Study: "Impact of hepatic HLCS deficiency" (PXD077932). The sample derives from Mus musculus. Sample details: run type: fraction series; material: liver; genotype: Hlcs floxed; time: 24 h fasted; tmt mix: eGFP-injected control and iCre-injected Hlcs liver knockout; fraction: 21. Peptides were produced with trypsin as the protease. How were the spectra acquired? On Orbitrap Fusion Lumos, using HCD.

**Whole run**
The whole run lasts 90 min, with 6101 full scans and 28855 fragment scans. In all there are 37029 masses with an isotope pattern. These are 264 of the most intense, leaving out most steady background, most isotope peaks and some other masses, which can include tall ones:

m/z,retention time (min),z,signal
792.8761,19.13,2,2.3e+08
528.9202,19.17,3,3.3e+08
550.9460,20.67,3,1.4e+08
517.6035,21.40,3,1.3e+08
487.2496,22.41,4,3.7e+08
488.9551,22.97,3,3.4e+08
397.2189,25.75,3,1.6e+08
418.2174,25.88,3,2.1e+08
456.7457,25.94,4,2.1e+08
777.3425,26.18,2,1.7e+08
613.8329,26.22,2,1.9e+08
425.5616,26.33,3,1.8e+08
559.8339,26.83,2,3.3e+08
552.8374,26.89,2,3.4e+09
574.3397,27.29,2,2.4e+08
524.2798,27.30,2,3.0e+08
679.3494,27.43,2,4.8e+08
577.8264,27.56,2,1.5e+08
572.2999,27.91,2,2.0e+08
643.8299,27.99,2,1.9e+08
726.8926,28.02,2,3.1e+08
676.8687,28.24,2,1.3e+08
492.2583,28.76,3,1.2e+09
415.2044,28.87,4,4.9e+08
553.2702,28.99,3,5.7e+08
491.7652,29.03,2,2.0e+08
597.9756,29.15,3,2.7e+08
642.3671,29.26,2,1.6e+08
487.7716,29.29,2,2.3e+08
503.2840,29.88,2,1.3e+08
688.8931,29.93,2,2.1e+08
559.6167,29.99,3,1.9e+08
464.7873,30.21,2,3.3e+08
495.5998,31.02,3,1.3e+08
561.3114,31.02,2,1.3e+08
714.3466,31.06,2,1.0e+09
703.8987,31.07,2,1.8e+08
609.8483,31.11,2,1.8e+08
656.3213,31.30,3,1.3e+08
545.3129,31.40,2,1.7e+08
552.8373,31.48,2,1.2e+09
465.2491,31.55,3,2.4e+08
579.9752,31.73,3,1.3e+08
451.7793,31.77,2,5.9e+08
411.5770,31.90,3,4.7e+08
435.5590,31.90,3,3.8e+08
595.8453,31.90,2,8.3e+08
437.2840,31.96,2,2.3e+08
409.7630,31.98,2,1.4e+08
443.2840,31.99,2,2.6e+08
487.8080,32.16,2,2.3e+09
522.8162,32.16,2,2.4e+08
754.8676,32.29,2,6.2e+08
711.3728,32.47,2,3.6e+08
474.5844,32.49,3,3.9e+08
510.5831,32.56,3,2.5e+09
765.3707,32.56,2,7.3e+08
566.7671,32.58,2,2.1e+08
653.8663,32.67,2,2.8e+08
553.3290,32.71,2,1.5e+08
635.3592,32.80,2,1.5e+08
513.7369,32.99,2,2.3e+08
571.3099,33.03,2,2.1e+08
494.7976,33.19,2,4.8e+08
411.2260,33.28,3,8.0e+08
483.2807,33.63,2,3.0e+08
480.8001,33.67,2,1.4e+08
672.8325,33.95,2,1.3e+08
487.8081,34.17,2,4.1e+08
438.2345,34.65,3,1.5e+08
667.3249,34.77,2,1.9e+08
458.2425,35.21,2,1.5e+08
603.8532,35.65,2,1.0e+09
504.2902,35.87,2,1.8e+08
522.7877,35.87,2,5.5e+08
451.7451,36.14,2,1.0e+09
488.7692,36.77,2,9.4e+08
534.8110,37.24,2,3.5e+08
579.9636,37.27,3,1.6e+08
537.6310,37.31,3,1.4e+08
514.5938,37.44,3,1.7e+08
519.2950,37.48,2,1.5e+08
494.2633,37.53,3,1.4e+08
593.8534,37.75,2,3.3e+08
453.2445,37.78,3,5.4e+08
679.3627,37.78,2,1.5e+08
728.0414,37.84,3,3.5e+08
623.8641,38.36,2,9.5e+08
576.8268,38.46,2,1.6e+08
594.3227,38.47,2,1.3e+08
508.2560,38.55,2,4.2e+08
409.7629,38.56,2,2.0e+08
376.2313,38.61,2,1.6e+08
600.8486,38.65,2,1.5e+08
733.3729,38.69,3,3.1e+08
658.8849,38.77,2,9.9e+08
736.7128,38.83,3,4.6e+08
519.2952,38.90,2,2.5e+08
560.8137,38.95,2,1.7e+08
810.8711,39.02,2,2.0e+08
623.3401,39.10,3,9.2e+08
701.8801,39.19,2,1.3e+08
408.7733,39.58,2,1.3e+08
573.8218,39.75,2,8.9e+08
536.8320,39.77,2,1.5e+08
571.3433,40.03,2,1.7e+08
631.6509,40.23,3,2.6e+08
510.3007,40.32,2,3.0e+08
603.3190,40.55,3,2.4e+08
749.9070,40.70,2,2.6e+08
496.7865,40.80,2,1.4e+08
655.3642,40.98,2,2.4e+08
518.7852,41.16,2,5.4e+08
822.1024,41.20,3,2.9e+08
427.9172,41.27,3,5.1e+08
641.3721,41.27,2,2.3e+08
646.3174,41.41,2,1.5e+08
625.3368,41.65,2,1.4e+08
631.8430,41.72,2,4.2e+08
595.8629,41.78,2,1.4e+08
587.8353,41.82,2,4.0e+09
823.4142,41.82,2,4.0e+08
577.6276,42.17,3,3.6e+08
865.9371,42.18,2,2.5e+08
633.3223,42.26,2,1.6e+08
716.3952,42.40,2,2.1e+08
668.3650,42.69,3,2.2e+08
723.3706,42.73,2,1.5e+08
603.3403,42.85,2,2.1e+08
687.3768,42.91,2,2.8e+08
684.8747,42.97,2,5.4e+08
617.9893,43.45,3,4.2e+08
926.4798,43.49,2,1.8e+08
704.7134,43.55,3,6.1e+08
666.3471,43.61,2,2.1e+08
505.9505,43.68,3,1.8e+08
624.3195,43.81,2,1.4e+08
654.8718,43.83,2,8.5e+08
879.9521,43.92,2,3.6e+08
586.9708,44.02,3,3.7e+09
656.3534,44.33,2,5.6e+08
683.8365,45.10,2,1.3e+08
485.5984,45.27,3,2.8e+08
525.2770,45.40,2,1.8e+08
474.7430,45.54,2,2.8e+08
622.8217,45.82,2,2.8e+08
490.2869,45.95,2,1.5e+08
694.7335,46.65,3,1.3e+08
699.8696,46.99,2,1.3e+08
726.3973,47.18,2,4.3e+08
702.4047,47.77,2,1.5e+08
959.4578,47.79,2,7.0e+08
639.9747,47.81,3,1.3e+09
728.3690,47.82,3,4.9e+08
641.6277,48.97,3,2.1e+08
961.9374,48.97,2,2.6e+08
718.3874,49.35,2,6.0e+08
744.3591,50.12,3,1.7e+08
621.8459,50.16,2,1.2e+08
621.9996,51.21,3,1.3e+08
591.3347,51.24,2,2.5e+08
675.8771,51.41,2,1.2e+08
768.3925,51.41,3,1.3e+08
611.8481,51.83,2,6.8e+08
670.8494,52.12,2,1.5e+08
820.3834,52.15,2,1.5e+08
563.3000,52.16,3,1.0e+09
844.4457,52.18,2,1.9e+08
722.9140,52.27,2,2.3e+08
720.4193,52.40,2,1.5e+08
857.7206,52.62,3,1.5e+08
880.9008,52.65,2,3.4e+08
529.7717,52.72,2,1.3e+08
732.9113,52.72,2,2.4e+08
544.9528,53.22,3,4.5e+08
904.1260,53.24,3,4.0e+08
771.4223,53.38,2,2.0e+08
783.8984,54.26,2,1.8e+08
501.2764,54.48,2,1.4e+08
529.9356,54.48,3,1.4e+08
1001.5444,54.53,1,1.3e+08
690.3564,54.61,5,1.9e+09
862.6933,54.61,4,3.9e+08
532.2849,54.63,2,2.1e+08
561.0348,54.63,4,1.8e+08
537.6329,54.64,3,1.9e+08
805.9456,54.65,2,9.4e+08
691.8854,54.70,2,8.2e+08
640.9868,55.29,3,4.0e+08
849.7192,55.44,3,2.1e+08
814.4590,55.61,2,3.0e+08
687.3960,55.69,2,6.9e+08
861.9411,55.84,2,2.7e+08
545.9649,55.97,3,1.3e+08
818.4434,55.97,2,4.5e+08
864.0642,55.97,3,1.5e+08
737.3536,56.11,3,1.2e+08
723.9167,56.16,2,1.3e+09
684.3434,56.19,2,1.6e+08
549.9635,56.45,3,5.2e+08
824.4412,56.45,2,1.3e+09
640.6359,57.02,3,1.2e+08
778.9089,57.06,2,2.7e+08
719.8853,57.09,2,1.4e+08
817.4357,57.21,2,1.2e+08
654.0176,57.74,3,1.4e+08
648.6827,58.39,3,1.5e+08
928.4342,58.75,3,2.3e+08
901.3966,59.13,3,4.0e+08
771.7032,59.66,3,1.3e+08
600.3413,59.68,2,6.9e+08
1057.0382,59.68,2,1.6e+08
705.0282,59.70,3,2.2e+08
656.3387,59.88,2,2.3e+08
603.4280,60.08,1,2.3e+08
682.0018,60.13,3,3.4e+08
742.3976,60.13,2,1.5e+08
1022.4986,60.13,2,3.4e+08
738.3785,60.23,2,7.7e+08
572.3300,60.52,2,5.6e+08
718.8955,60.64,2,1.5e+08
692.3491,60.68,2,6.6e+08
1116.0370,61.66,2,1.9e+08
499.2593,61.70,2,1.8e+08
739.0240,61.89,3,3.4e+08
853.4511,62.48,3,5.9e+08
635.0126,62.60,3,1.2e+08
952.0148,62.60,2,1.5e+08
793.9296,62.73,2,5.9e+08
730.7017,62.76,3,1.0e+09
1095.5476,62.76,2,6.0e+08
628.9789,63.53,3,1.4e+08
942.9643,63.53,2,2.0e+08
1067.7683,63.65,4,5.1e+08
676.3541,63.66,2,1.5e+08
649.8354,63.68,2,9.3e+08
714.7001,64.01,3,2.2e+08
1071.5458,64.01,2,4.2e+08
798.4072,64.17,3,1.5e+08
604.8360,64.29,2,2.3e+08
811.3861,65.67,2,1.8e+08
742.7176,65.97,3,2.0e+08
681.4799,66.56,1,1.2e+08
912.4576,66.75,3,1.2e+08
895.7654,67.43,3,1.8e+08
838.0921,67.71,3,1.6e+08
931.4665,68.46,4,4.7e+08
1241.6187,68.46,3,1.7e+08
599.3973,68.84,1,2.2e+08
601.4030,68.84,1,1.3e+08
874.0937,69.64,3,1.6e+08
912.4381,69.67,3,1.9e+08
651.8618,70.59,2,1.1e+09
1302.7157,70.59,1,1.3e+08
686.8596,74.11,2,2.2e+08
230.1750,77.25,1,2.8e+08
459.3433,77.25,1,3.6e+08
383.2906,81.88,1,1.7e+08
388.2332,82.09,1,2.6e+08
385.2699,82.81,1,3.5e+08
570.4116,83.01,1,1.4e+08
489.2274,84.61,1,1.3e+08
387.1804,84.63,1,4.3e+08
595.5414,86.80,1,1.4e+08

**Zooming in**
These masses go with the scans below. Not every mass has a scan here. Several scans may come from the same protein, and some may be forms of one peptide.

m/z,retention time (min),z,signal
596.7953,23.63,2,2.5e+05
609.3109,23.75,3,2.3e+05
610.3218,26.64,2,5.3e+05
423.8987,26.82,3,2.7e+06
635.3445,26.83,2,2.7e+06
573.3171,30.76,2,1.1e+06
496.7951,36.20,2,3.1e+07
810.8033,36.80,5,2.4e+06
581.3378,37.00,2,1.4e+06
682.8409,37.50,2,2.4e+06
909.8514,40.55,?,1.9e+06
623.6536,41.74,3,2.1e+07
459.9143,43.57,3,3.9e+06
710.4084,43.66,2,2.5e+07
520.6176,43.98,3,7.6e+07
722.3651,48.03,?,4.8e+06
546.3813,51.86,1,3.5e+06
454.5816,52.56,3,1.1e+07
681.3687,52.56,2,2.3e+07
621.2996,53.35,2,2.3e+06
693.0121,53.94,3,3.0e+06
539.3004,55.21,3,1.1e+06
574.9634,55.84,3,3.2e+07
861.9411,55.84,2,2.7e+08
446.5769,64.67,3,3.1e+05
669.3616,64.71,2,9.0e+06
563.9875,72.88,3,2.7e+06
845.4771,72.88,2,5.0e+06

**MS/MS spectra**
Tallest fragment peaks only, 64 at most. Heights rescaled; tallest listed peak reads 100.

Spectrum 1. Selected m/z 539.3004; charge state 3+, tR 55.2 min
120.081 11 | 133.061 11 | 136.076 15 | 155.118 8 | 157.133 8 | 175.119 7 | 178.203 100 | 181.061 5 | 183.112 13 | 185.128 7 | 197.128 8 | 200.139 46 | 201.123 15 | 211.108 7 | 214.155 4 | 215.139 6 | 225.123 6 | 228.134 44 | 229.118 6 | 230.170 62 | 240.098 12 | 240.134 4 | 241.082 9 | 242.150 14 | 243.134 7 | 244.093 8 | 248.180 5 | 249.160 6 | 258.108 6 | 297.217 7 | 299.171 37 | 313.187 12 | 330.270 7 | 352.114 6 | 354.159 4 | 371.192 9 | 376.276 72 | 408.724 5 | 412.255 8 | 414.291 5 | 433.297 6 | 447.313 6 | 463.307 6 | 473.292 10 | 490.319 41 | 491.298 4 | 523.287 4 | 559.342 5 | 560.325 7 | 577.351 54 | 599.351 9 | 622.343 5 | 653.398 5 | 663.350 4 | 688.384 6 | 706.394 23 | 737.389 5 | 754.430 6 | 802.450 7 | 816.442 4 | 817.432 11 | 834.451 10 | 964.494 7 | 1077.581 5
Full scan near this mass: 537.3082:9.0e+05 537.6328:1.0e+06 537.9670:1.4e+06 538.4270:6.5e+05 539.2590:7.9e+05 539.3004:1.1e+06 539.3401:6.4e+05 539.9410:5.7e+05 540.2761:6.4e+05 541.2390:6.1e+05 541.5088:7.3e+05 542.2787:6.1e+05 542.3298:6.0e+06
Best candidate: NLALQLEQESNK[+229.1629]
Posterior probability: 99%
From: Rho-associated protein kinase 1 (Rock1, P70335)
Labelled peaks:
y1	376.28
y2	490.32
y3	577.35
y4	706.39
y5	834.45
b2	228.13
b3	299.17
b4	412.26
b6	653.40
y2-NH3	473.29
y3-H2O	559.34
y3-NH3	560.33
y4-H2O	688.38
y5-H2O	816.44
y5-NH3	817.43
y5-H2O++	408.72
b2-NH3	211.11
b5-NH3	523.29
a2	200.14
int(LA-CO)	157.13
int(LA)	185.13
int(LQ-CO)	214.16
int(LE-CO)	215.14
int(LE-H2O)	225.12
int(EQ-H2O)	240.10
int(LQ)	242.15
int(LE)	243.13
int(EQ)	258.11
int(ALQ)	313.19
int(QLE)	371.19
whole tag	230.17

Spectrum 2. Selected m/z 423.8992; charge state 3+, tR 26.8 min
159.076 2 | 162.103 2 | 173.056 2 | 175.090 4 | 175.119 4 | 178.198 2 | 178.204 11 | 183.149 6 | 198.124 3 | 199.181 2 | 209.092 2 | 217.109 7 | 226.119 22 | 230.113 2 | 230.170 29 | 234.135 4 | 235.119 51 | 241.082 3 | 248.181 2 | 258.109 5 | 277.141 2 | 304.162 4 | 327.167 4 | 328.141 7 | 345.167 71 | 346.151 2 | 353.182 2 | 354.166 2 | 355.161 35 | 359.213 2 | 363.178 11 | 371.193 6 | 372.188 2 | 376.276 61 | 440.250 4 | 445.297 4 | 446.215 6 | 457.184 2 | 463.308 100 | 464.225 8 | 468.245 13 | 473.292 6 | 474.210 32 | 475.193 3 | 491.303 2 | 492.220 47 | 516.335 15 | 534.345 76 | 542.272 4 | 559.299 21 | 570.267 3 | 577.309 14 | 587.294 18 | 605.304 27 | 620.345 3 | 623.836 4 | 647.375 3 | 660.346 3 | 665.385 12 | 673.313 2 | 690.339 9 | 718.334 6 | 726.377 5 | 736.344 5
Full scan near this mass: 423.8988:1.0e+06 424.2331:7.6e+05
Best candidate: HPQELMASK[+229.1629]
Posterior probability: 99%
From: Pyrethroid hydrolase Ces2e (Ces2e, Q8BK48)
Labelled peaks:
y1	376.28
y2	463.31
y3	534.35
y4	665.39
b2	235.12
b3	363.18
b4	492.22
b5	605.30
b6	736.34
y2-H2O	445.30
y3-H2O	516.34
y4-H2O	647.38
b2-H2O	217.11
b3-H2O	345.17
b3-NH3	346.15
b4-H2O	474.21
b4-NH3	475.19
b5-H2O	587.29
b6-H2O	718.33
a4	464.23
a5	577.31
int(AS)	159.08
int(PQ-CO)	198.12
int(PQ)	226.12
int(QE-CO)	230.11
int(QE)	258.11
int(QEL-H2O)	353.18
int(PQE)	355.16
int(QEL)	371.19
int(PQEL)	468.25
whole tag	230.17

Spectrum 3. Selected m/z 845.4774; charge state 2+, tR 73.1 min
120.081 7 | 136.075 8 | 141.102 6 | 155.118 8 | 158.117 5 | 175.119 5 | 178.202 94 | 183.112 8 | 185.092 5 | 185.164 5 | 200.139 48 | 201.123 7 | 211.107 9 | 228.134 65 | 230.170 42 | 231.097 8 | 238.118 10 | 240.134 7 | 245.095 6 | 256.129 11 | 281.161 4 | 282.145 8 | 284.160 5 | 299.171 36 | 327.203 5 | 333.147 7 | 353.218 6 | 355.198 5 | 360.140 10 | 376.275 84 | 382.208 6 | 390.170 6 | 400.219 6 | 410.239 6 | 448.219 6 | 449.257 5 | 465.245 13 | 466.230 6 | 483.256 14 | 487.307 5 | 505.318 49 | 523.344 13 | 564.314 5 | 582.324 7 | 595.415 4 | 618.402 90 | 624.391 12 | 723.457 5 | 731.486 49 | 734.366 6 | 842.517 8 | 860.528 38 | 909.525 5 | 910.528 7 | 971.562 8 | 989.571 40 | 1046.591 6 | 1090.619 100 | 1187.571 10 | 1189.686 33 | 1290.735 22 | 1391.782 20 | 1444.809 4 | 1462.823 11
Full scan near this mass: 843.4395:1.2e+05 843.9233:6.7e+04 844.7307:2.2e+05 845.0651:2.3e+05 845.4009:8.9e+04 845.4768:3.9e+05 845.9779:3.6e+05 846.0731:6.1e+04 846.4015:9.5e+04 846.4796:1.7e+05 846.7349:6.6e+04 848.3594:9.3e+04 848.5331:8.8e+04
Best candidate: NLATTVTEEILEK[+229.1629]
Posterior probability: 99%
From: Heterogeneous nuclear ribonucleoprotein Q (Hnrnpr, Q8VHM5)
Labelled peaks:
y1	376.28
y2	505.32
y3	618.40
y4	731.49
y5	860.53
y6	989.57
y7	1090.62
y8	1189.69
y9	1290.74
y10	1391.78
y11	1462.82
b2	228.13
b3	299.17
b4	400.22
y2-H2O	487.31
y5-H2O	842.52
y6-H2O	971.56
y11-H2O	1444.81
b2-NH3	211.11
b3-H2O	281.16
b3-NH3	282.15
b4-H2O	382.21
b5-H2O	483.26
b6-H2O	582.32
a2	200.14
int(TV-H2O)	183.11
int(TV)	201.12
int(TE)	231.10
int(TEE)	360.14
whole tag	230.17

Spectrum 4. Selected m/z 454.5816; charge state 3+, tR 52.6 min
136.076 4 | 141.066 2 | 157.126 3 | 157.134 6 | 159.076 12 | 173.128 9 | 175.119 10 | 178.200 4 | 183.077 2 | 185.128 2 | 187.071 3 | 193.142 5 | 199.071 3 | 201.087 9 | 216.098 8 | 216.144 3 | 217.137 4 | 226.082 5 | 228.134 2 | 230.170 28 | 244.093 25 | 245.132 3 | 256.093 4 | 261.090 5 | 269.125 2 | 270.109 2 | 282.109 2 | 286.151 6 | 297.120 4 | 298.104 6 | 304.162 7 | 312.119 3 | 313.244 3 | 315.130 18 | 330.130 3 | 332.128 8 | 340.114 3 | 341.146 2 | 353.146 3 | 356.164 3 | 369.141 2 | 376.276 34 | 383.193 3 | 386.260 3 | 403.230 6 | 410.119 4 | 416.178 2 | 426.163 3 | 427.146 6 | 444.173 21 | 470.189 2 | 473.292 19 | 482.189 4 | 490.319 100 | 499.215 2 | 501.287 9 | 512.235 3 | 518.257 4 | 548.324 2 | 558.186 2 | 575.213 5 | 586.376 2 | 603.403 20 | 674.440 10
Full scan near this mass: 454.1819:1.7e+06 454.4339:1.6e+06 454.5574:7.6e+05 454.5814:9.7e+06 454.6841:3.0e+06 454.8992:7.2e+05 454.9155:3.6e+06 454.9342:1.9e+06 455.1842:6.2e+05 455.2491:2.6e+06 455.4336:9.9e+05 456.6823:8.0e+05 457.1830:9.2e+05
Best candidate: NEAEMLAINK[+229.1629]
Posterior probability: 99%
From: Pyrethroid hydrolase Ces2e (Ces2e, Q8BK48)
Labelled peaks:
y1	376.28
y2	490.32
y3	603.40
y4	674.44
b2	244.09
b3	315.13
b4	444.17
b5	575.21
y2-NH3	473.29
y3-NH3	586.38
b2-H2O	226.08
b3-H2O	297.12
b3-NH3	298.10
b4-H2O	426.16
b4-NH3	427.15
b5-NH3	558.19
a2	216.10
a4	416.18
int(LA-CO)	157.13
int(EA-H2O)	183.08
int(LA)	185.13
int(EA)	201.09
int(ML-CO)	217.14
int(IN)	228.13
int(ML)	245.13
int(EM)	261.09
int(EAE-H2O)	312.12
int(EAE)	330.13
int(AEM)	332.13
whole tag	230.17

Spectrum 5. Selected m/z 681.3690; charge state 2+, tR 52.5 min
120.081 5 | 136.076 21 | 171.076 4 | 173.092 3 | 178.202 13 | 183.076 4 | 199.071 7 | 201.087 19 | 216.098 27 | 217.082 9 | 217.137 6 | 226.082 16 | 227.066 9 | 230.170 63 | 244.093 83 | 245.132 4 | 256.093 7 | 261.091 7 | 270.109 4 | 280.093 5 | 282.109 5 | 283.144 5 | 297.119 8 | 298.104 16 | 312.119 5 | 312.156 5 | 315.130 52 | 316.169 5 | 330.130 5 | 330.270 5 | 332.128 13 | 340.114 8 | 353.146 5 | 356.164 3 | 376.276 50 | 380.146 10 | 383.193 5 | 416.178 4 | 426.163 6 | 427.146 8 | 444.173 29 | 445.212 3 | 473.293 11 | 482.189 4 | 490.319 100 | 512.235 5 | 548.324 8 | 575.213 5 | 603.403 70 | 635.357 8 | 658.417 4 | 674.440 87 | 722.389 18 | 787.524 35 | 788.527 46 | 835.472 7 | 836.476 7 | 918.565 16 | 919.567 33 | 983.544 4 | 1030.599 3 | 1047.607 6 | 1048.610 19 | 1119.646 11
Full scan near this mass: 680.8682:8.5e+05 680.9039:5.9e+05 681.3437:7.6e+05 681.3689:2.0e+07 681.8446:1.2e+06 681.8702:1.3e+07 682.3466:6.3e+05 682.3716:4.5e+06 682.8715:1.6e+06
The same neutral mass as scan 4, at another charge and at about the same time. The peaks in common include scan 4's b2, b3, b4, b5, y1, y2, y3 and y4.
Best candidate: NEAEMLAINK[+229.1629]
Posterior probability: 99%
From: Pyrethroid hydrolase Ces2e (Ces2e, Q8BK48)
Labelled peaks:
y1	376.28
y2	490.32
y3	603.40
y4	674.44
y5	787.52
y6	918.57
y7	1047.61
b2	244.09
b3	315.13
b4	444.17
b5	575.21
y2-NH3	473.29
b2-H2O	226.08
b2-NH3	227.07
b3-H2O	297.12
b3-NH3	298.10
b4-H2O	426.16
b4-NH3	427.15
a2	216.10
a4	416.18
int(EA-CO)	173.09
int(EA-H2O)	183.08
int(EA)	201.09
int(ML-CO)	217.14
int(ML)	245.13
int(EM)	261.09
int(EAE-H2O)	312.12
int(MLA)	316.17
int(EAE)	330.13
int(AEM)	332.13
int(AEML)	445.21
whole tag	230.17

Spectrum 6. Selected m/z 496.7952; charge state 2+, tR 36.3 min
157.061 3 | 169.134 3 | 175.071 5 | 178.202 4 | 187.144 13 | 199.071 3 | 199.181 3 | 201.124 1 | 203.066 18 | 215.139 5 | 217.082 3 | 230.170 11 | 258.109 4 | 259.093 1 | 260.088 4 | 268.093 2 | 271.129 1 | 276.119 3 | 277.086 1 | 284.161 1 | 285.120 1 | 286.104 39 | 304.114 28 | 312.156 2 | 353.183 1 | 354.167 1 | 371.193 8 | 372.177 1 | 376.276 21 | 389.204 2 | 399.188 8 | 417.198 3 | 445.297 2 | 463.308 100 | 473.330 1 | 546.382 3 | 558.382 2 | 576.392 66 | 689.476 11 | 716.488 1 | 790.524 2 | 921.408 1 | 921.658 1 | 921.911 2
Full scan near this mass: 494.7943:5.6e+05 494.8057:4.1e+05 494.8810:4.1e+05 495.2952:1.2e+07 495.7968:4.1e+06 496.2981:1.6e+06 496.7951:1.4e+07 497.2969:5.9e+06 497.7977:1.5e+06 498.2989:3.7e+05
Best candidate: SDTLISK[+229.1629]
Posterior probability: 98%
From: Alpha-2-macroglobulin receptor-associated protein (Lrpap1, P55302)
Labelled peaks:
y1	376.28
y2	463.31
y3	576.39
y4	689.48
y5	790.52
b2	203.07
b3	304.11
b4	417.20
y2-H2O	445.30
y3-H2O	558.38
b3-H2O	286.10
b4-H2O	399.19
a2	175.07
a3	276.12
a4	389.20
int(TL-CO)	187.14
int(DT-H2O)	199.07
int(IS)	201.12
int(TL)	215.14
int(DT)	217.08
whole tag	230.17

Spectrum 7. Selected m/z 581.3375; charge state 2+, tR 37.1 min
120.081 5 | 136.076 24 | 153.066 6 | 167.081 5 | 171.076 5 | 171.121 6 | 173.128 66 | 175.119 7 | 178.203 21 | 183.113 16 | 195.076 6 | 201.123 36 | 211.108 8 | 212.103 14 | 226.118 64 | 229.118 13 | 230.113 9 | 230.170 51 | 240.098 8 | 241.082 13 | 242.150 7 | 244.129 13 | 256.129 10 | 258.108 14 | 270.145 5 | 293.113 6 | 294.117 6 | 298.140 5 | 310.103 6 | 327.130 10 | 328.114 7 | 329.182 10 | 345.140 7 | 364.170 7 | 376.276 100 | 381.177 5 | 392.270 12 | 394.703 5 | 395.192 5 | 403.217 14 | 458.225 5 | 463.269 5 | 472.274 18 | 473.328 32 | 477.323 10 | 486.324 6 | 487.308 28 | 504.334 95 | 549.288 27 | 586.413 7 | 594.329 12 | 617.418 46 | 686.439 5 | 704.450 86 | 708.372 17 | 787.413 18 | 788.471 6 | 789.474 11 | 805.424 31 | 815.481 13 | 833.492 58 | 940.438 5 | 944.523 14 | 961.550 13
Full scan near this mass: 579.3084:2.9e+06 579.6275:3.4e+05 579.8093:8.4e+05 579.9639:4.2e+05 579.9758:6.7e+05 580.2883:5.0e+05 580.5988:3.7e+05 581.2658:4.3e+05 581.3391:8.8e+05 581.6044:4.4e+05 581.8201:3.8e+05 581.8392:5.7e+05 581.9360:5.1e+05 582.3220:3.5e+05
Best candidate: SLQESLQK[+229.1629]
Posterior probability: 99%
From: Rho-associated protein kinase 1 (Rock1, P70335)
Labelled peaks:
y1	376.28
y2	504.33
y3	617.42
y4	704.45
y5	833.49
y6	961.55
b2	201.12
b3	329.18
b4	458.23
y2-H2O	486.32
y2-NH3	487.31
y4-H2O	686.44
y5-H2O	815.48
y6-NH3	944.52
y6-H2O++	472.27
b2-H2O	183.11
a2	173.13
int(QE-CO)	230.11
int(QE-H2O)	240.10
int(LQ)	242.15
int(QE)	258.11
int(QES-H2O)	327.13
int(QES)	345.14
whole tag	230.17

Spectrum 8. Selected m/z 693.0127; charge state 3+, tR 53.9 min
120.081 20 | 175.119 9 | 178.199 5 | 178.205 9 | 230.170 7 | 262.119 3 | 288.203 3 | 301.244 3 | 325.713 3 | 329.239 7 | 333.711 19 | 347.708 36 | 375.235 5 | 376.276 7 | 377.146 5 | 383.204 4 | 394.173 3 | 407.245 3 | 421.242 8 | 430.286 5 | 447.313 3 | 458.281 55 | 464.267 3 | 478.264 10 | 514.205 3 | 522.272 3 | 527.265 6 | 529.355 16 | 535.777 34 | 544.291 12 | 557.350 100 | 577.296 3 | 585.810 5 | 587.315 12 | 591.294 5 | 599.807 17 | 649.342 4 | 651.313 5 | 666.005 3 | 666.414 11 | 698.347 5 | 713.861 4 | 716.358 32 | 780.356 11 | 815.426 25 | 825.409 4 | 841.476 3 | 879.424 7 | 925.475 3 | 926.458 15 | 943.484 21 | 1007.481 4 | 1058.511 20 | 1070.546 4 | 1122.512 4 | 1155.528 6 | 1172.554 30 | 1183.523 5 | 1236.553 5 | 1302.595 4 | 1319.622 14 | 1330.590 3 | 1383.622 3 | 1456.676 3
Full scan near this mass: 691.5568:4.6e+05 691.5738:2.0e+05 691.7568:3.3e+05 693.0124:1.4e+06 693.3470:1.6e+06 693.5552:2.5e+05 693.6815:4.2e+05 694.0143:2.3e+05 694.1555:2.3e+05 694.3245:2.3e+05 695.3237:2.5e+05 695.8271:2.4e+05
Best candidate: [+229.1629]-VEVHFNDQVEEM[+15.9949]SIR
Posterior probability: 99%
From: Tubulin-specific chaperone cofactor E-like protein (Tbcel, Q8C5W3)
Labelled peaks:
y1	175.12
y2	288.20
y3	375.24
y4	522.27
y5	651.31
y6	780.36
y7	879.42
y8	1007.48
y9	1122.51
y10	1236.55
y11	1383.62
b1	329.24
b2	458.28
b3	557.35
b4++	347.71
b5	841.48
b5++	421.24
b6++	478.26
b7	1070.55
b7++	535.78
b8++	599.81
b9++	649.34
b10++	713.86
y5-CH4SO	587.32
y6-CH4SO	716.36
y7-CH4SO	815.43
y8-CH4SO	943.48
y9-CH4SO	1058.51
y10-CH4SO	1172.55
y11-CH4SO	1319.62
y12-CH4SO	1456.68
b7-NH3++	527.27
b8-NH3++	591.29
a1	301.24
a2	430.29
a3	529.36
int(FN)	262.12
int(FND)	377.15
int(HFND)	514.21
Imm-F	120.08
whole tag	230.17

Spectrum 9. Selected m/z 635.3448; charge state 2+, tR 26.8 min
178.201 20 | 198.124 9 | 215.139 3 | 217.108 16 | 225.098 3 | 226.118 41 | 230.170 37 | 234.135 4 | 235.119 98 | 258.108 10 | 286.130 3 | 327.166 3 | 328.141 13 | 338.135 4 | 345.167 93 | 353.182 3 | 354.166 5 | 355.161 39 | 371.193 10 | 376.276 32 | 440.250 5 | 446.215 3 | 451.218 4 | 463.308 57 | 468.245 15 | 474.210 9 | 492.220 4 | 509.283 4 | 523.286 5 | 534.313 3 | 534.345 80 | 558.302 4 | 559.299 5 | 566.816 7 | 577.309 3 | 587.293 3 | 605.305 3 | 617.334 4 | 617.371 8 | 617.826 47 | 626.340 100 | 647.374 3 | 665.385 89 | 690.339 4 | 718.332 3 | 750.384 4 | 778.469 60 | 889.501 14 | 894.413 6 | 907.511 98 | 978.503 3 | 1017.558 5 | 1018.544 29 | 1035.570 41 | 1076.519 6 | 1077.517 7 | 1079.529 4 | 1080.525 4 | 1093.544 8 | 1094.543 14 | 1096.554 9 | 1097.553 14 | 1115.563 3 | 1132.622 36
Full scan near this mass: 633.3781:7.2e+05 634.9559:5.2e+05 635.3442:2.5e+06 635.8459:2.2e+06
The same neutral mass as scan 2, at another charge and at about the same time. The peaks in common include that scan's b2, b4, b5, y1, y2, y3 and y4.
Best candidate: HPQELMASK[+229.1629]
Posterior probability: 99%
From: Pyrethroid hydrolase Ces2e (Ces2e, Q8BK48)
Labelled peaks:
y1	376.28
y2	463.31
y3	534.35
y4	665.39
y5	778.47
y6	907.51
y7	1035.57
y8	1132.62
y8++	566.82
b2	235.12
b4	492.22
b5	605.31
b8	894.41
y4-H2O	647.37
y6-H2O	889.50
y7-H2O	1017.56
y7-NH3	1018.54
y7-H2O++	509.28
y8-NH3++	558.30
b2-H2O	217.11
b3-H2O	345.17
b4-H2O	474.21
b5-H2O	587.29
b6-H2O	718.33
a5	577.31
p-H2O++	626.34
int(PQ-CO)	198.12
int(PQ)	226.12
int(QE)	258.11
int(QEL-H2O)	353.18
int(PQE)	355.16
int(QEL)	371.19
int(PQEL)	468.25
whole tag	230.17

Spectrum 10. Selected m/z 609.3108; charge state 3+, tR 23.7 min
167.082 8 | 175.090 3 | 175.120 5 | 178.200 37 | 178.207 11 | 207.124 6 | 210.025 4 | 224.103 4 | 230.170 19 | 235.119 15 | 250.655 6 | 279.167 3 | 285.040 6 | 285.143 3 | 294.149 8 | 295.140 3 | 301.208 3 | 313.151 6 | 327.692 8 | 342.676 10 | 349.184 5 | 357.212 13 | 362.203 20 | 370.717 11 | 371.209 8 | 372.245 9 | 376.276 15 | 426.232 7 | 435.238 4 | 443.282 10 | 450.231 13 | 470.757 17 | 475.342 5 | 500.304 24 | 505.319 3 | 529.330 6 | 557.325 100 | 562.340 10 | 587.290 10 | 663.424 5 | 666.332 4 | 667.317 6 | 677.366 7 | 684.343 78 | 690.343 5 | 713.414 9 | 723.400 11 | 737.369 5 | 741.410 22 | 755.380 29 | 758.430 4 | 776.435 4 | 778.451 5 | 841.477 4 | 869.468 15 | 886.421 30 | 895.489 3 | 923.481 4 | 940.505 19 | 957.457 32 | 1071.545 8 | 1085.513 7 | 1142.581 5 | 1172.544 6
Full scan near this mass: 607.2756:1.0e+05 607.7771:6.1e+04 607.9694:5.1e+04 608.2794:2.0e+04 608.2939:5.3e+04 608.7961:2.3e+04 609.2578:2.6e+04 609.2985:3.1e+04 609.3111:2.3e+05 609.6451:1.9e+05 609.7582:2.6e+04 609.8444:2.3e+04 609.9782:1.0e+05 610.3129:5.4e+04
Best candidate: [+229.1629]-AAAGGPSQAMAPHTSSR
Posterior probability: 99%
From: Inositol hexakisphosphate and diphosphoinositol-pentakisphosphate kinase 2 (Ppip5k2, Q6ZQB6)
Labelled peaks:
y1	175.12
y3	349.18
y4	450.23
y5	587.29
y5++	294.15
y6	684.34
y6++	342.68
y7	755.38
y8	886.42
y9	957.46
y10	1085.51
y11	1172.54
b1	301.21
b2	372.25
b3	443.28
b4	500.30
b5	557.33
b7	741.41
b8	869.47
b9	940.51
b10	1071.55
b11	1142.58
y5-H2O++	285.14
y6-H2O	666.33
y6-NH3	667.32
y7-H2O	737.37
b7-H2O	723.40
b9-NH3	923.48
a5	529.33
a7	713.41
a8	841.48
int(PH-CO)	207.12
int(PH)	235.12
int(PSQ-H2O)	295.14
int(PSQ)	313.15
whole tag	230.17

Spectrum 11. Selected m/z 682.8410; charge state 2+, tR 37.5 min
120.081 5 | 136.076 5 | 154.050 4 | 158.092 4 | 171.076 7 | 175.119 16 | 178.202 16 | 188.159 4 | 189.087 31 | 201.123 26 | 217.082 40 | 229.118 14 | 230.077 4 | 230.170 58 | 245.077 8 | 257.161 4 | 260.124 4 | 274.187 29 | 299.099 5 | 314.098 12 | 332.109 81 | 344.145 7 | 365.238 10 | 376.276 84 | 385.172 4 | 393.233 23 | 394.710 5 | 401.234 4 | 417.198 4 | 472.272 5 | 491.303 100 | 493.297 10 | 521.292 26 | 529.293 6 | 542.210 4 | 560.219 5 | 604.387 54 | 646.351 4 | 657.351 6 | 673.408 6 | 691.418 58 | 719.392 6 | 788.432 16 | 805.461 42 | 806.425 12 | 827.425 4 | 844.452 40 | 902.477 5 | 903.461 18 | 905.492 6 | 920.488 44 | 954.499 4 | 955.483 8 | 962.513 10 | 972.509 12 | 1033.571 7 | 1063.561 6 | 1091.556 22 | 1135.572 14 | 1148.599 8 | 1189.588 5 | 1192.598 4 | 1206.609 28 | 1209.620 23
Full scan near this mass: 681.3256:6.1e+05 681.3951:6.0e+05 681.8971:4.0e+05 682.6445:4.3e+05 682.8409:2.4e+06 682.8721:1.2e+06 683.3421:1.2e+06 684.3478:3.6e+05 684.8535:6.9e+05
Best candidate: SEDLDNSIDK[+229.1629]
Posterior probability: 99%
From: Structural maintenance of chromosomes protein 3 (Smc3, Q9CW03)
Labelled peaks:
y1	376.28
y2	491.30
y3	604.39
y4	691.42
y5	805.46
y6	920.49
y7	1033.57
y8	1148.60
b2	217.08
b3	332.11
b5	560.22
y4-H2O	673.41
y5-NH3	788.43
y6-H2O	902.48
y6-NH3	903.46
b3-H2O	314.10
b5-H2O	542.21
a2	189.09
int(SI)	201.12
int(DL)	229.12
int(DN)	230.08
int(ED)	245.08
int(DLD)	344.15
whole tag	230.17

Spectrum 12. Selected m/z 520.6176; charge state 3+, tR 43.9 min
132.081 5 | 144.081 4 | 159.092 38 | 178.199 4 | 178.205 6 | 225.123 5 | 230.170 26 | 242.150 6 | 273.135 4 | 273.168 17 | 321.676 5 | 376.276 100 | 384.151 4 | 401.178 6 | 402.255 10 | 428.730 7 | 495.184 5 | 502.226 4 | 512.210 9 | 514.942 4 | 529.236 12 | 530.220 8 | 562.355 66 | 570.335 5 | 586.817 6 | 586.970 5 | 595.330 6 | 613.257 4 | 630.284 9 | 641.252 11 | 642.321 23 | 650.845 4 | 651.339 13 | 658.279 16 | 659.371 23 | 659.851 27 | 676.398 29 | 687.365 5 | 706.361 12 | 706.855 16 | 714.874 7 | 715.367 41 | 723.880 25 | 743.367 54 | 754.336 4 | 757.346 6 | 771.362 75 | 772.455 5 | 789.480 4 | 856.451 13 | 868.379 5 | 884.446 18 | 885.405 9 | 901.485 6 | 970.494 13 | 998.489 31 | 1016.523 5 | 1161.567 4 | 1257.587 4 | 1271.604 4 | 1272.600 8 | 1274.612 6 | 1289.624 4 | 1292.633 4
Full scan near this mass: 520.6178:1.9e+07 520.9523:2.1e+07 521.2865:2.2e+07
Best candidate: IQERDELNWK[+229.1629]
Posterior probability: 99%
From: Alpha-2-macroglobulin receptor-associated protein (Lrpap1, P55302)
Labelled peaks:
y1	376.28
y2	562.36
y3	676.40
y4	789.48
y7++	595.33
y8++	659.85
y9++	723.88
b2	242.15
b5	642.32
b6	771.36
b7	884.45
b8	998.49
y2-NH3++	273.17
y3-NH3	659.37
y4-NH3	772.46
y6-NH3	1016.52
y7-NH3++	586.82
y8-H2O++	650.85
y8-NH3++	651.34
y9-H2O++	714.87
y9-NH3++	715.37
b2-NH3	225.12
b6-NH3	754.34
a6	743.37
a7	856.45
a8	970.49
p-NH3+++	514.94
int(ERD)	401.18
int(QERD)	529.24
int(ERDE)	530.22
Imm-W	159.09
whole tag	230.17

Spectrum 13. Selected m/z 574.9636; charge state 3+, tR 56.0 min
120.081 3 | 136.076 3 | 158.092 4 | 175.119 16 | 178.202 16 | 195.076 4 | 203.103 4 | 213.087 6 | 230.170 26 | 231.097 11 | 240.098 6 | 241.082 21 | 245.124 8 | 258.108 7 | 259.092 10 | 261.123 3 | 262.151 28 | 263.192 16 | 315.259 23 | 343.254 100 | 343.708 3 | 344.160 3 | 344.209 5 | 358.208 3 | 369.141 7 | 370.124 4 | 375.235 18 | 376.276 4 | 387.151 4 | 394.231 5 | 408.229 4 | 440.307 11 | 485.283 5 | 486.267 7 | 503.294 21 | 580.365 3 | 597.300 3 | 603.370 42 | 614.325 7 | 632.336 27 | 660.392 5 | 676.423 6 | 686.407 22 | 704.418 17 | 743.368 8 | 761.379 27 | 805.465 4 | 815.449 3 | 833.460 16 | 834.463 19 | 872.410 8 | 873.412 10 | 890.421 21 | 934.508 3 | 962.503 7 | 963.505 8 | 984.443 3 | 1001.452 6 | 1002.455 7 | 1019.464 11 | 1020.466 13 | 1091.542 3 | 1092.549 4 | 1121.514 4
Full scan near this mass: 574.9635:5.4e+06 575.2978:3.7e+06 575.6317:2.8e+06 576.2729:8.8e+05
Best candidate: [+229.1629]-LPYTEEEEQLSR
Posterior probability: 99%
From: Pyrethroid hydrolase Ces2e (Ces2e, Q8BK48)
Labelled peaks:
y1	175.12
y2	262.15
y3	375.24
y4	503.29
y5	632.34
y6	761.38
y7	890.42
y8	1019.46
b1	343.25
b2	440.31
b3	603.37
b4	704.42
b5	833.46
b6	962.50
b7	1091.54
y1-NH3	158.09
y2-NH3	245.12
y3-NH3	358.21
y4-H2O	485.28
y4-NH3	486.27
y5-H2O	614.33
y6-H2O	743.37
y7-H2O	872.41
y8-H2O	1001.45
b4-H2O	686.41
b5-H2O	815.45
a1	315.26
a4	676.42
a5	805.47
a6	934.51
int(TE-CO)	203.10
int(TE-H2O)	213.09
int(TE)	231.10
int(EQ-H2O)	240.10
int(EE-H2O)	241.08
int(EQ)	258.11
int(EE)	259.09
int(PY)	261.12
int(EEQ-H2O)	369.14
int(EEQ)	387.15
Imm-Y	136.08
whole tag	230.17
y8-H2O M+1	1002.46
y8 M+1	1020.47
b7 M+1	1092.55

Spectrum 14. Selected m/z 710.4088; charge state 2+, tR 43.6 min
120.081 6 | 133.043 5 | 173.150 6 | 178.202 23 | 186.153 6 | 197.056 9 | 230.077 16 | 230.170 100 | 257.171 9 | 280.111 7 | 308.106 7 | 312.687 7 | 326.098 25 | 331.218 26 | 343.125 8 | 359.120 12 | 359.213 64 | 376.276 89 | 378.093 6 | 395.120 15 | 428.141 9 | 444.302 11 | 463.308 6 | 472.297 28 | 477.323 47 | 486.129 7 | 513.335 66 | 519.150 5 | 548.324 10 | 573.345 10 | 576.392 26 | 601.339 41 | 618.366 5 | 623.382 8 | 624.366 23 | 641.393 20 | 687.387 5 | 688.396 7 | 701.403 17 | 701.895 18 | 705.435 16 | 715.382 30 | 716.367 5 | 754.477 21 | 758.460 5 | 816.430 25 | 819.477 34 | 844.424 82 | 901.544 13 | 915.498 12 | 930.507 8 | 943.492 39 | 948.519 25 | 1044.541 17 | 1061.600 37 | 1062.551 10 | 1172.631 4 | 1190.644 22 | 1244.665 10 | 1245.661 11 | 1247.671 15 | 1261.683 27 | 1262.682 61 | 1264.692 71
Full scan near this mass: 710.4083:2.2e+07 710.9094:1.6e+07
Best candidate: [+229.1629]-ELENEVTK[+229.1629]
Posterior probability: 99%
From: Bone marrow stromal antigen 2 (Bst2, Q8R2Q8)
Labelled peaks:
y1	376.28
y2	477.32
y3	576.39
y4	705.44
y5	819.48
y6	948.52
y7	1061.60
b1	359.21
b2	472.30
b3	601.34
b4	715.38
b5	844.42
b6	943.49
b7	1044.54
y6-H2O	930.51
a1	331.22
a2	444.30
a3	573.35
a4	687.39
a5	816.43
a6	915.50
p-H2O++	701.40
p-NH3++	701.90
whole tag	230.17

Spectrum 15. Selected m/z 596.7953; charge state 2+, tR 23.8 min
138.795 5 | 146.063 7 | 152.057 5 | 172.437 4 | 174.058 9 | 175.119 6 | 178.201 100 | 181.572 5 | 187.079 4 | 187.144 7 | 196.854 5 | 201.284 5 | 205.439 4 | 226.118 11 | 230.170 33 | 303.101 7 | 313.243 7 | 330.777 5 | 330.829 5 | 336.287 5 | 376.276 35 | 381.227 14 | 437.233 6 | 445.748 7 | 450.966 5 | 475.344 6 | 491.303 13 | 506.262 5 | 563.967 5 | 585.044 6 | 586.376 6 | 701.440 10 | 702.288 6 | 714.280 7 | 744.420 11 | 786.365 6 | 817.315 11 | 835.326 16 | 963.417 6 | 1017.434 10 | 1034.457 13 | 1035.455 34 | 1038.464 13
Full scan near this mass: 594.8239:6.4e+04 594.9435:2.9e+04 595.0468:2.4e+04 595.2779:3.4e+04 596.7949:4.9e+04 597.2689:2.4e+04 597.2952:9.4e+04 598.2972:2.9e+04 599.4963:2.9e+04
Best candidate: [+42.0106]-MEEGGRDK[+229.1629]
Posterior probability: 65%
Lower-ranked matches: none of these, probability 35%
From: 26S proteasome non-ATPase regulatory subunit 2 (Psmd2, Q8VDM4), if the peptide is right
Labelled peaks:
y1	376.28
y2	491.30
y5++	381.23
y6++	445.75
b1	174.06
b2	303.10
b6	702.29
b7	817.32
y5-NH3	744.42
y6-NH3++	437.23
a1	146.06
whole tag	230.17

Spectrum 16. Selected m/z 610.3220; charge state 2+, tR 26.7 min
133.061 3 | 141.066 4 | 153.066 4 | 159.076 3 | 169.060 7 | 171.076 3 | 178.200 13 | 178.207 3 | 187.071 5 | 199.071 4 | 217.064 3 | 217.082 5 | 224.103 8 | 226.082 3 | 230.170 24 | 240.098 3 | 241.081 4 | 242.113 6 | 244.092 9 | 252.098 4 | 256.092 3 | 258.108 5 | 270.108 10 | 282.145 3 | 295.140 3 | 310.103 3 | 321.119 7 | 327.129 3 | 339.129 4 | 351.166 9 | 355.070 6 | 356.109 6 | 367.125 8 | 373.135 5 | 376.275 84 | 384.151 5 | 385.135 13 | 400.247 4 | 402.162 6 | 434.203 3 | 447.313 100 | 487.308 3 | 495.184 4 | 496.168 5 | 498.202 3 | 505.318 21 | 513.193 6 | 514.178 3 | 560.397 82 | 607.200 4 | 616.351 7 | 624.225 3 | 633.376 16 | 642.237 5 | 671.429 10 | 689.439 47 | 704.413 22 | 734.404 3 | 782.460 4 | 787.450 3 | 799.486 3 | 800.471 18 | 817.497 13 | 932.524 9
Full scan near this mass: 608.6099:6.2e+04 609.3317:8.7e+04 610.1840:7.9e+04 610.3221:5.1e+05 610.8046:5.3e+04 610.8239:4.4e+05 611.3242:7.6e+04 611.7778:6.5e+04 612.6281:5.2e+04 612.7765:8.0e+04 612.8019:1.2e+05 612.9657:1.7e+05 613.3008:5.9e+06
Best candidate: EGTDQELAK[+229.1629]
Posterior probability: 99%
From: Nuclear mitotic apparatus protein 1 (Numa1, E9Q7G0)
Labelled peaks:
y1	376.28
y2	447.31
y3	560.40
y4	689.44
y5	817.50
y6	932.52
b2	187.07
y4-H2O	671.43
y5-H2O	799.49
y5-NH3	800.47
y5-H2O++	400.25
b2-H2O	169.06
b3-H2O	270.11
b4-H2O	385.14
b5-H2O	513.19
b5-NH3	514.18
b6-H2O	642.24
a2	159.08
int(TD-H2O)	199.07
int(TD)	217.08
int(QE-H2O)	240.10
int(DQ)	244.09
int(QE)	258.11
int(DQE)	373.14
int(GTDQ)	402.16
whole tag	230.17

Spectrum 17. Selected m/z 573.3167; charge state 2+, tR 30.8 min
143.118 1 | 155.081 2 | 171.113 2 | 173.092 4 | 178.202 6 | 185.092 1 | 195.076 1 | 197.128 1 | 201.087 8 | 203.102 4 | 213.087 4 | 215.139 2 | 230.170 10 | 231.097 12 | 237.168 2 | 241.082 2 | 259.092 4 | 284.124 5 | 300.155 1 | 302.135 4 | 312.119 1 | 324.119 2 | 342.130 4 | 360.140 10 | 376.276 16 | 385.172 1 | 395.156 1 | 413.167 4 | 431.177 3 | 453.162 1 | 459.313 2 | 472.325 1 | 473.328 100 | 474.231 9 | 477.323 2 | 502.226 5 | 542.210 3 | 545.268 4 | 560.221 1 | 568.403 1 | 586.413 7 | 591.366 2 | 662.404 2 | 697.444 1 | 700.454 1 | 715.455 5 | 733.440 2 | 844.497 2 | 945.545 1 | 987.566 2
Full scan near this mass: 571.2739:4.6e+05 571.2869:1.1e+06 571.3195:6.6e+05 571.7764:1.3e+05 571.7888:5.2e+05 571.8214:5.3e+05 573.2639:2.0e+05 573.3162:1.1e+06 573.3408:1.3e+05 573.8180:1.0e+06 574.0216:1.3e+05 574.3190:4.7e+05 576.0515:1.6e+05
Best candidate: AETEEIPK[+229.1629]
Posterior probability: 99%
From: Rho-associated protein kinase 1 (Rock1, P70335)
Labelled peaks:
y1	376.28
y2	473.33
y3	586.41
y4	715.46
y5	844.50
y6	945.55
b2	201.09
b3	302.14
b4	431.18
b5	560.22
y3-H2O	568.40
y4-H2O	697.44
b3-H2O	284.12
b4-H2O	413.17
b5-H2O	542.21
a2	173.09
int(ET-CO)	203.10
int(ET-H2O)	213.09
int(ET)	231.10
int(EE-H2O)	241.08
int(EE)	259.09
int(ETE-H2O)	342.13
int(ETE)	360.14
whole tag	230.17

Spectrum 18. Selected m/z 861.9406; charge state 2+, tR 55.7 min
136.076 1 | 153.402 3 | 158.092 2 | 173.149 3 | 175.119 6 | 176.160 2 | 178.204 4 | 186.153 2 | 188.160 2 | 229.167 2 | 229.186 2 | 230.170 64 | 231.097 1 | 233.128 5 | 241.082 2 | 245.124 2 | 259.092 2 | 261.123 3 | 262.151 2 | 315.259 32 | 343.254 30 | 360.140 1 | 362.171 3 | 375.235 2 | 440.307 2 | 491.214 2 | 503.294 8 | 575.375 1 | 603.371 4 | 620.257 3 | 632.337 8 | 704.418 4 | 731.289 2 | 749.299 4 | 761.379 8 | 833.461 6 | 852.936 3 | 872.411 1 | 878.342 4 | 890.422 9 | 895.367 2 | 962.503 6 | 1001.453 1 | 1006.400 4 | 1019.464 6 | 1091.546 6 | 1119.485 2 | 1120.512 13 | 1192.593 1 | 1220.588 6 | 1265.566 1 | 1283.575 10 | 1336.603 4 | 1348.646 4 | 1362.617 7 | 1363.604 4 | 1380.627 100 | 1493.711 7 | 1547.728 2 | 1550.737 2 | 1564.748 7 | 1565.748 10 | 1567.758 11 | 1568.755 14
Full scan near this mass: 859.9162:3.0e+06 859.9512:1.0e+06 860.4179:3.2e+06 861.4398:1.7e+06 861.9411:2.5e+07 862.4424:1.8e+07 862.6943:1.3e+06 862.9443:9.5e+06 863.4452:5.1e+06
The same neutral mass as scan 13, in a different charge state and at about the same time. Shared peaks include that scan's y1, y2, y3, y4, y5, y6, y7 and y8.
Best candidate: [+229.1629]-LPYTEEEEQLSR
Posterior probability: 99%
From: Pyrethroid hydrolase Ces2e (Ces2e, Q8BK48)
Labelled peaks:
y1	175.12
y2	262.15
y3	375.24
y4	503.29
y5	632.34
y6	761.38
y7	890.42
y8	1019.46
y9	1120.51
y10	1283.58
y11	1380.63
b1	343.25
b2	440.31
b3	603.37
b4	704.42
b5	833.46
b6	962.50
b7	1091.55
b8	1220.59
b9	1348.65
y1-NH3	158.09
y2-NH3	245.12
y7-H2O	872.41
y8-H2O	1001.45
y10-H2O	1265.57
y11-H2O	1362.62
y11-NH3	1363.60
a1	315.26
a3	575.38
a8	1192.59
p-H2O++	852.94
int(TE)	231.10
int(PY-CO)	233.13
int(EE-H2O)	241.08
int(EE)	259.09
int(PY)	261.12
int(TEE)	360.14
int(PYT)	362.17
int(PYTE)	491.21
int(PYTEE)	620.26
int(PYTEEE)	749.30
Imm-Y	136.08
whole tag	230.17

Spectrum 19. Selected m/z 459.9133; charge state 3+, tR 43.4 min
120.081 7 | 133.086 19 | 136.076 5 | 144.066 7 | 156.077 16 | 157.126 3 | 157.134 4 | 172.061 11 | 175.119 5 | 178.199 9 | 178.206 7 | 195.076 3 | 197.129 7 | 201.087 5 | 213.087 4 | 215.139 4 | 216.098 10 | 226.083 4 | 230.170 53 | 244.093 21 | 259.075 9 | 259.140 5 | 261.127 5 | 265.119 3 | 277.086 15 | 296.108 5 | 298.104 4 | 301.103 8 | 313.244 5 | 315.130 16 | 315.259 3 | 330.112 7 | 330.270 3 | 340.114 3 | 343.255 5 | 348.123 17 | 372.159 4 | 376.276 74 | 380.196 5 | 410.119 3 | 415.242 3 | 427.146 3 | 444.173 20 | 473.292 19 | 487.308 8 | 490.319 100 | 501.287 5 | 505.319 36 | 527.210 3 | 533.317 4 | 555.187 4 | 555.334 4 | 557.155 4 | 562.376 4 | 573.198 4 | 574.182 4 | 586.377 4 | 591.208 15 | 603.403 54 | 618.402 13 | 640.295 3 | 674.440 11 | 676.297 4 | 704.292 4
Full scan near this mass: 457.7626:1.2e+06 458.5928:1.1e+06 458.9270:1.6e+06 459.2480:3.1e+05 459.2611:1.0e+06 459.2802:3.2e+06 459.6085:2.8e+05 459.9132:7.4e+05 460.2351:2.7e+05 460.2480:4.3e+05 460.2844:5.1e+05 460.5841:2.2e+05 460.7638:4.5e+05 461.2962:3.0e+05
Compared with scan 5, this peptide measures about 15.99 Da heavier. Recurring here: scan 5's b2, b3, b4, y1, y2, y3 and y4. Shifted by that mass: scan 5's b5 to 591.21.
Best candidate: NEAEM[+15.9949]LAINK[+229.1629]
Posterior probability: 99%
From: Pyrethroid hydrolase Ces2e (Ces2e, Q8BK48)
Labelled peaks:
y1	376.28
y2	490.32
y3	603.40
y4	674.44
b2	244.09
b3	315.13
b4	444.17
b5	591.21
b6	704.29
y2-NH3	473.29
y3-NH3	586.38
b2-H2O	226.08
b3-NH3	298.10
b4-NH3	427.15
b5-CH4SO	527.21
b5-H2O	573.20
b5-NH3	574.18
b6-CH4SO	640.30
a2	216.10
a6	676.30
int(EA)	201.09
int(EM[+15.9949]-H2O)	259.08
int(M[+15.9949]L)	261.13
int(EM[+15.9949])	277.09
int(AEM[+15.9949]-H2O)	330.11
int(AEM[+15.9949])	348.12
whole tag	230.17

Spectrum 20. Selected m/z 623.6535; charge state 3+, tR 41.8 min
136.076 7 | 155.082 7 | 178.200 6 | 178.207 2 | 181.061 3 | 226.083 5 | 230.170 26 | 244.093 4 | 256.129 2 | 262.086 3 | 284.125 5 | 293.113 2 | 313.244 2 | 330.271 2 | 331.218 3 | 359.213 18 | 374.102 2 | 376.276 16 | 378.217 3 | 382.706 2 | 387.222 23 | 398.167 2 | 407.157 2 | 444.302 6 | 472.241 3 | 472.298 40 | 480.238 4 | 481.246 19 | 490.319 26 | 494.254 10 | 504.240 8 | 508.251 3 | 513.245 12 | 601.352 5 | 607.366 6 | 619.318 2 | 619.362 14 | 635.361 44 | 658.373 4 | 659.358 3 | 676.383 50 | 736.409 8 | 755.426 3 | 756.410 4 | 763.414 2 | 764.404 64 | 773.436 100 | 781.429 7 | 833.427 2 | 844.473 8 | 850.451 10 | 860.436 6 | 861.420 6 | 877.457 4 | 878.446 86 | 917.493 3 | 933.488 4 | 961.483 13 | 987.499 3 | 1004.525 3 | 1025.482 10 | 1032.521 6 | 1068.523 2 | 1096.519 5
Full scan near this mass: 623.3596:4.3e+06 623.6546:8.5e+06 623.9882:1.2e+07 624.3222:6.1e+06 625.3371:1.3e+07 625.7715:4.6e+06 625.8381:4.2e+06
Best candidate: [+229.1629]-EIYENM[+15.9949]APGENK[+229.1629]
Posterior probability: 99%
From: 26S proteasome non-ATPase regulatory subunit 2 (Psmd2, Q8VDM4)
Labelled peaks:
y1	376.28
y2	490.32
y3	619.36
y4	676.38
y5	773.44
y5++	387.22
y6	844.47
b1	359.21
b2	472.30
b3	635.36
b4	764.40
b5	878.45
b6	1025.48
b7	1096.52
y3-H2O	601.35
y4-H2O	658.37
y4-NH3	659.36
y5-H2O	755.43
y5-NH3	756.41
y5-H2O++	378.22
b5-H2O	860.44
b5-NH3	861.42
b6-CH4SO	961.48
b7-CH4SO	1032.52
a1	331.22
a2	444.30
a3	607.37
a4	736.41
a5	850.45
a7	1068.52
int(PG)	155.08
int(EN-H2O)	226.08
int(EN)	244.09
int(NM[+15.9949])	262.09
int(PGE)	284.13
int(YE)	293.11
int(PGEN)	398.17
int(YEN)	407.16
Imm-Y	136.08
whole tag	230.17

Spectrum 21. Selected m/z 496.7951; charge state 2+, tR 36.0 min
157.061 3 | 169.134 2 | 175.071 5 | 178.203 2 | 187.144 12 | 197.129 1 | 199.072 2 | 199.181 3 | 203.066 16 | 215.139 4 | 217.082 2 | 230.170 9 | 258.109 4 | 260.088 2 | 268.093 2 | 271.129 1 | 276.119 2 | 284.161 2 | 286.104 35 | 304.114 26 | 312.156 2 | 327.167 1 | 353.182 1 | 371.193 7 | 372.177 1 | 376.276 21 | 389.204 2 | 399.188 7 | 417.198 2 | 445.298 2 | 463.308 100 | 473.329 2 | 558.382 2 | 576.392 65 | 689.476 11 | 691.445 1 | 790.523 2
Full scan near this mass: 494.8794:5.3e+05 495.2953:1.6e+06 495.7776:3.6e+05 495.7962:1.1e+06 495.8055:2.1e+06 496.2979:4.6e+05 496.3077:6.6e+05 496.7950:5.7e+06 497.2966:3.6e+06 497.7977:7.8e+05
The same precursor as scan 6 and at about the same time. Shared peaks include scan 6's b2, b3, b4, y1, y2, y3, y4 and y5.
Best candidate: SDTLISK[+229.1629]
Posterior probability: 99%
From: Alpha-2-macroglobulin receptor-associated protein (Lrpap1, P55302)
Labelled peaks:
y1	376.28
y2	463.31
y3	576.39
y4	689.48
y5	790.52
b2	203.07
b3	304.11
b4	417.20
y2-H2O	445.30
y3-H2O	558.38
b3-H2O	286.10
b4-H2O	399.19
a2	175.07
a3	276.12
a4	389.20
int(TL-CO)	187.14
int(TL-H2O)	197.13
int(DT-H2O)	199.07
int(TL)	215.14
int(DT)	217.08
whole tag	230.17

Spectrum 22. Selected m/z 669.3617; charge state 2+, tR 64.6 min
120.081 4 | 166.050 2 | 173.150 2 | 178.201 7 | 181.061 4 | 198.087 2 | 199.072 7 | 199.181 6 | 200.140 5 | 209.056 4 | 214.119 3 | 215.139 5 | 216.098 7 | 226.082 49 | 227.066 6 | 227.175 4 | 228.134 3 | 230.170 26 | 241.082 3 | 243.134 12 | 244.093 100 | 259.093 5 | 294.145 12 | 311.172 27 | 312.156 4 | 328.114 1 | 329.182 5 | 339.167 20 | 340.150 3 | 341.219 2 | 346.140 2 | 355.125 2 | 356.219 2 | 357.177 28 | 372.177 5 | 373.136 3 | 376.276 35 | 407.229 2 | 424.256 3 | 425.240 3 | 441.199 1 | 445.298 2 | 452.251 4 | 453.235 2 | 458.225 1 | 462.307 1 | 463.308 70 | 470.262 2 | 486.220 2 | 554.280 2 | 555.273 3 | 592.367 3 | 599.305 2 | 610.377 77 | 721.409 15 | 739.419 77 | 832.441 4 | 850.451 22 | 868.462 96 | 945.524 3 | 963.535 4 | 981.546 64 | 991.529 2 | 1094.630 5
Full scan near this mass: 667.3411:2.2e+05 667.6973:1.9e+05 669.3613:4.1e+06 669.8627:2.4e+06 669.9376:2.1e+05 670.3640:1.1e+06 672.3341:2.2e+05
Best candidate: ENILEEFSK[+229.1629]
Posterior probability: 99%
From: Heterogeneous nuclear ribonucleoprotein Q (Hnrnpr, Q8VHM5)
Labelled peaks:
y1	376.28
y2	463.31
y3	610.38
y4	739.42
y5	868.46
y6	981.55
y7	1094.63
b2	244.09
b3	357.18
b4	470.26
b5	599.31
y2-H2O	445.30
y3-H2O	592.37
y4-H2O	721.41
y5-H2O	850.45
y6-H2O	963.54
b2-H2O	226.08
b2-NH3	227.07
b3-H2O	339.17
b3-NH3	340.15
b4-H2O	452.25
b4-NH3	453.24
a2	216.10
a3	329.18
int(IL-CO)	199.18
int(NI-CO)	200.14
int(LE-CO)	215.14
int(IL)	227.18
int(NI)	228.13
int(EE-H2O)	241.08
int(LE)	243.13
int(EE)	259.09
int(NIL)	341.22
int(ILE)	356.22
int(LEE)	372.18
Imm-F	120.08
whole tag	230.17

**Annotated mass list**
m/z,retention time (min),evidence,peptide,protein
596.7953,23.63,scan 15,[+42.0106]-MEEGGRDK[+229.1629] (uncertain),"Psmd2, if the peptide is right"
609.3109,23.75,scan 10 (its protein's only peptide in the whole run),[+229.1629]-AAAGGPSQAMAPHTSSR,Ppip5k2 (rests on one peptide)
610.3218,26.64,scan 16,EGTDQELAK[+229.1629],Numa1
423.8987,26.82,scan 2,HPQELMASK[+229.1629],Ces2e
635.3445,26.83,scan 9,HPQELMASK[+229.1629],Ces2e
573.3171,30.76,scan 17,AETEEIPK[+229.1629],Rock1
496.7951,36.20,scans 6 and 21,SDTLISK[+229.1629],Lrpap1
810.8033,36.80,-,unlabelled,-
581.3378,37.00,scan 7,SLQESLQK[+229.1629],Rock1
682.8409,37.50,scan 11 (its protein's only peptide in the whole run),SEDLDNSIDK[+229.1629],Smc3 (rests on one peptide)
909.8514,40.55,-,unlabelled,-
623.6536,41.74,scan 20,[+229.1629]-EIYENM[+15.9949]APGENK[+229.1629],Psmd2
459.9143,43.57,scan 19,NEAEM[+15.9949]LAINK[+229.1629],Ces2e
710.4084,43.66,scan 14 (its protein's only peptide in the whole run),[+229.1629]-ELENEVTK[+229.1629],Bst2 (rests on one peptide)
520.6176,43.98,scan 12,IQERDELNWK[+229.1629],Lrpap1
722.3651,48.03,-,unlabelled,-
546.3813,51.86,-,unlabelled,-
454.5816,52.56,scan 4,NEAEMLAINK[+229.1629],Ces2e
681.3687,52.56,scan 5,NEAEMLAINK[+229.1629],Ces2e
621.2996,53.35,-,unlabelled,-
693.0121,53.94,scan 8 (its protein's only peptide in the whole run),[+229.1629]-VEVHFNDQVEEM[+15.9949]SIR,Tbcel (rests on one peptide)
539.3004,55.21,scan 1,NLALQLEQESNK[+229.1629],Rock1
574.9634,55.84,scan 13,[+229.1629]-LPYTEEEEQLSR,Ces2e
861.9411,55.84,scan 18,[+229.1629]-LPYTEEEEQLSR,Ces2e
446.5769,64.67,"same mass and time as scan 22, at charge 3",ENILEEFSK[+229.1629],Hnrnpr
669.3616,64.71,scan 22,ENILEEFSK[+229.1629],Hnrnpr
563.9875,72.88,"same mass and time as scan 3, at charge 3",NLATTVTEEILEK[+229.1629],Hnrnpr
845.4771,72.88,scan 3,NLATTVTEEILEK[+229.1629],Hnrnpr

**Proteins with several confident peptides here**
- Scans 1, 7 and 17: 3 peptides of Rho-associated protein kinase 1 (Rock1, P70335). These scans cover residues 423-430, 771-782 and 1187-1194 of its 1354 residues.
- Scans 2, 4, 5, 9, 13, 18 and 19: 3 peptides of Pyrethroid hydrolase Ces2e (Ces2e, Q8BK48). These scans cover residues 296-305, 322-330 and 474-485 of its 559 residues.
- Scans 3 and 22: 2 peptides of Heterogeneous nuclear ribonucleoprotein Q (Hnrnpr, Q8VHM5). These scans cover residues 260-268 and 347-359 of its 632 residues.
- Scans 6, 12 and 21: 2 peptides of Alpha-2-macroglobulin receptor-associated protein (Lrpap1, P55302). These scans cover residues 88-97 and 217-223 of its 360 residues.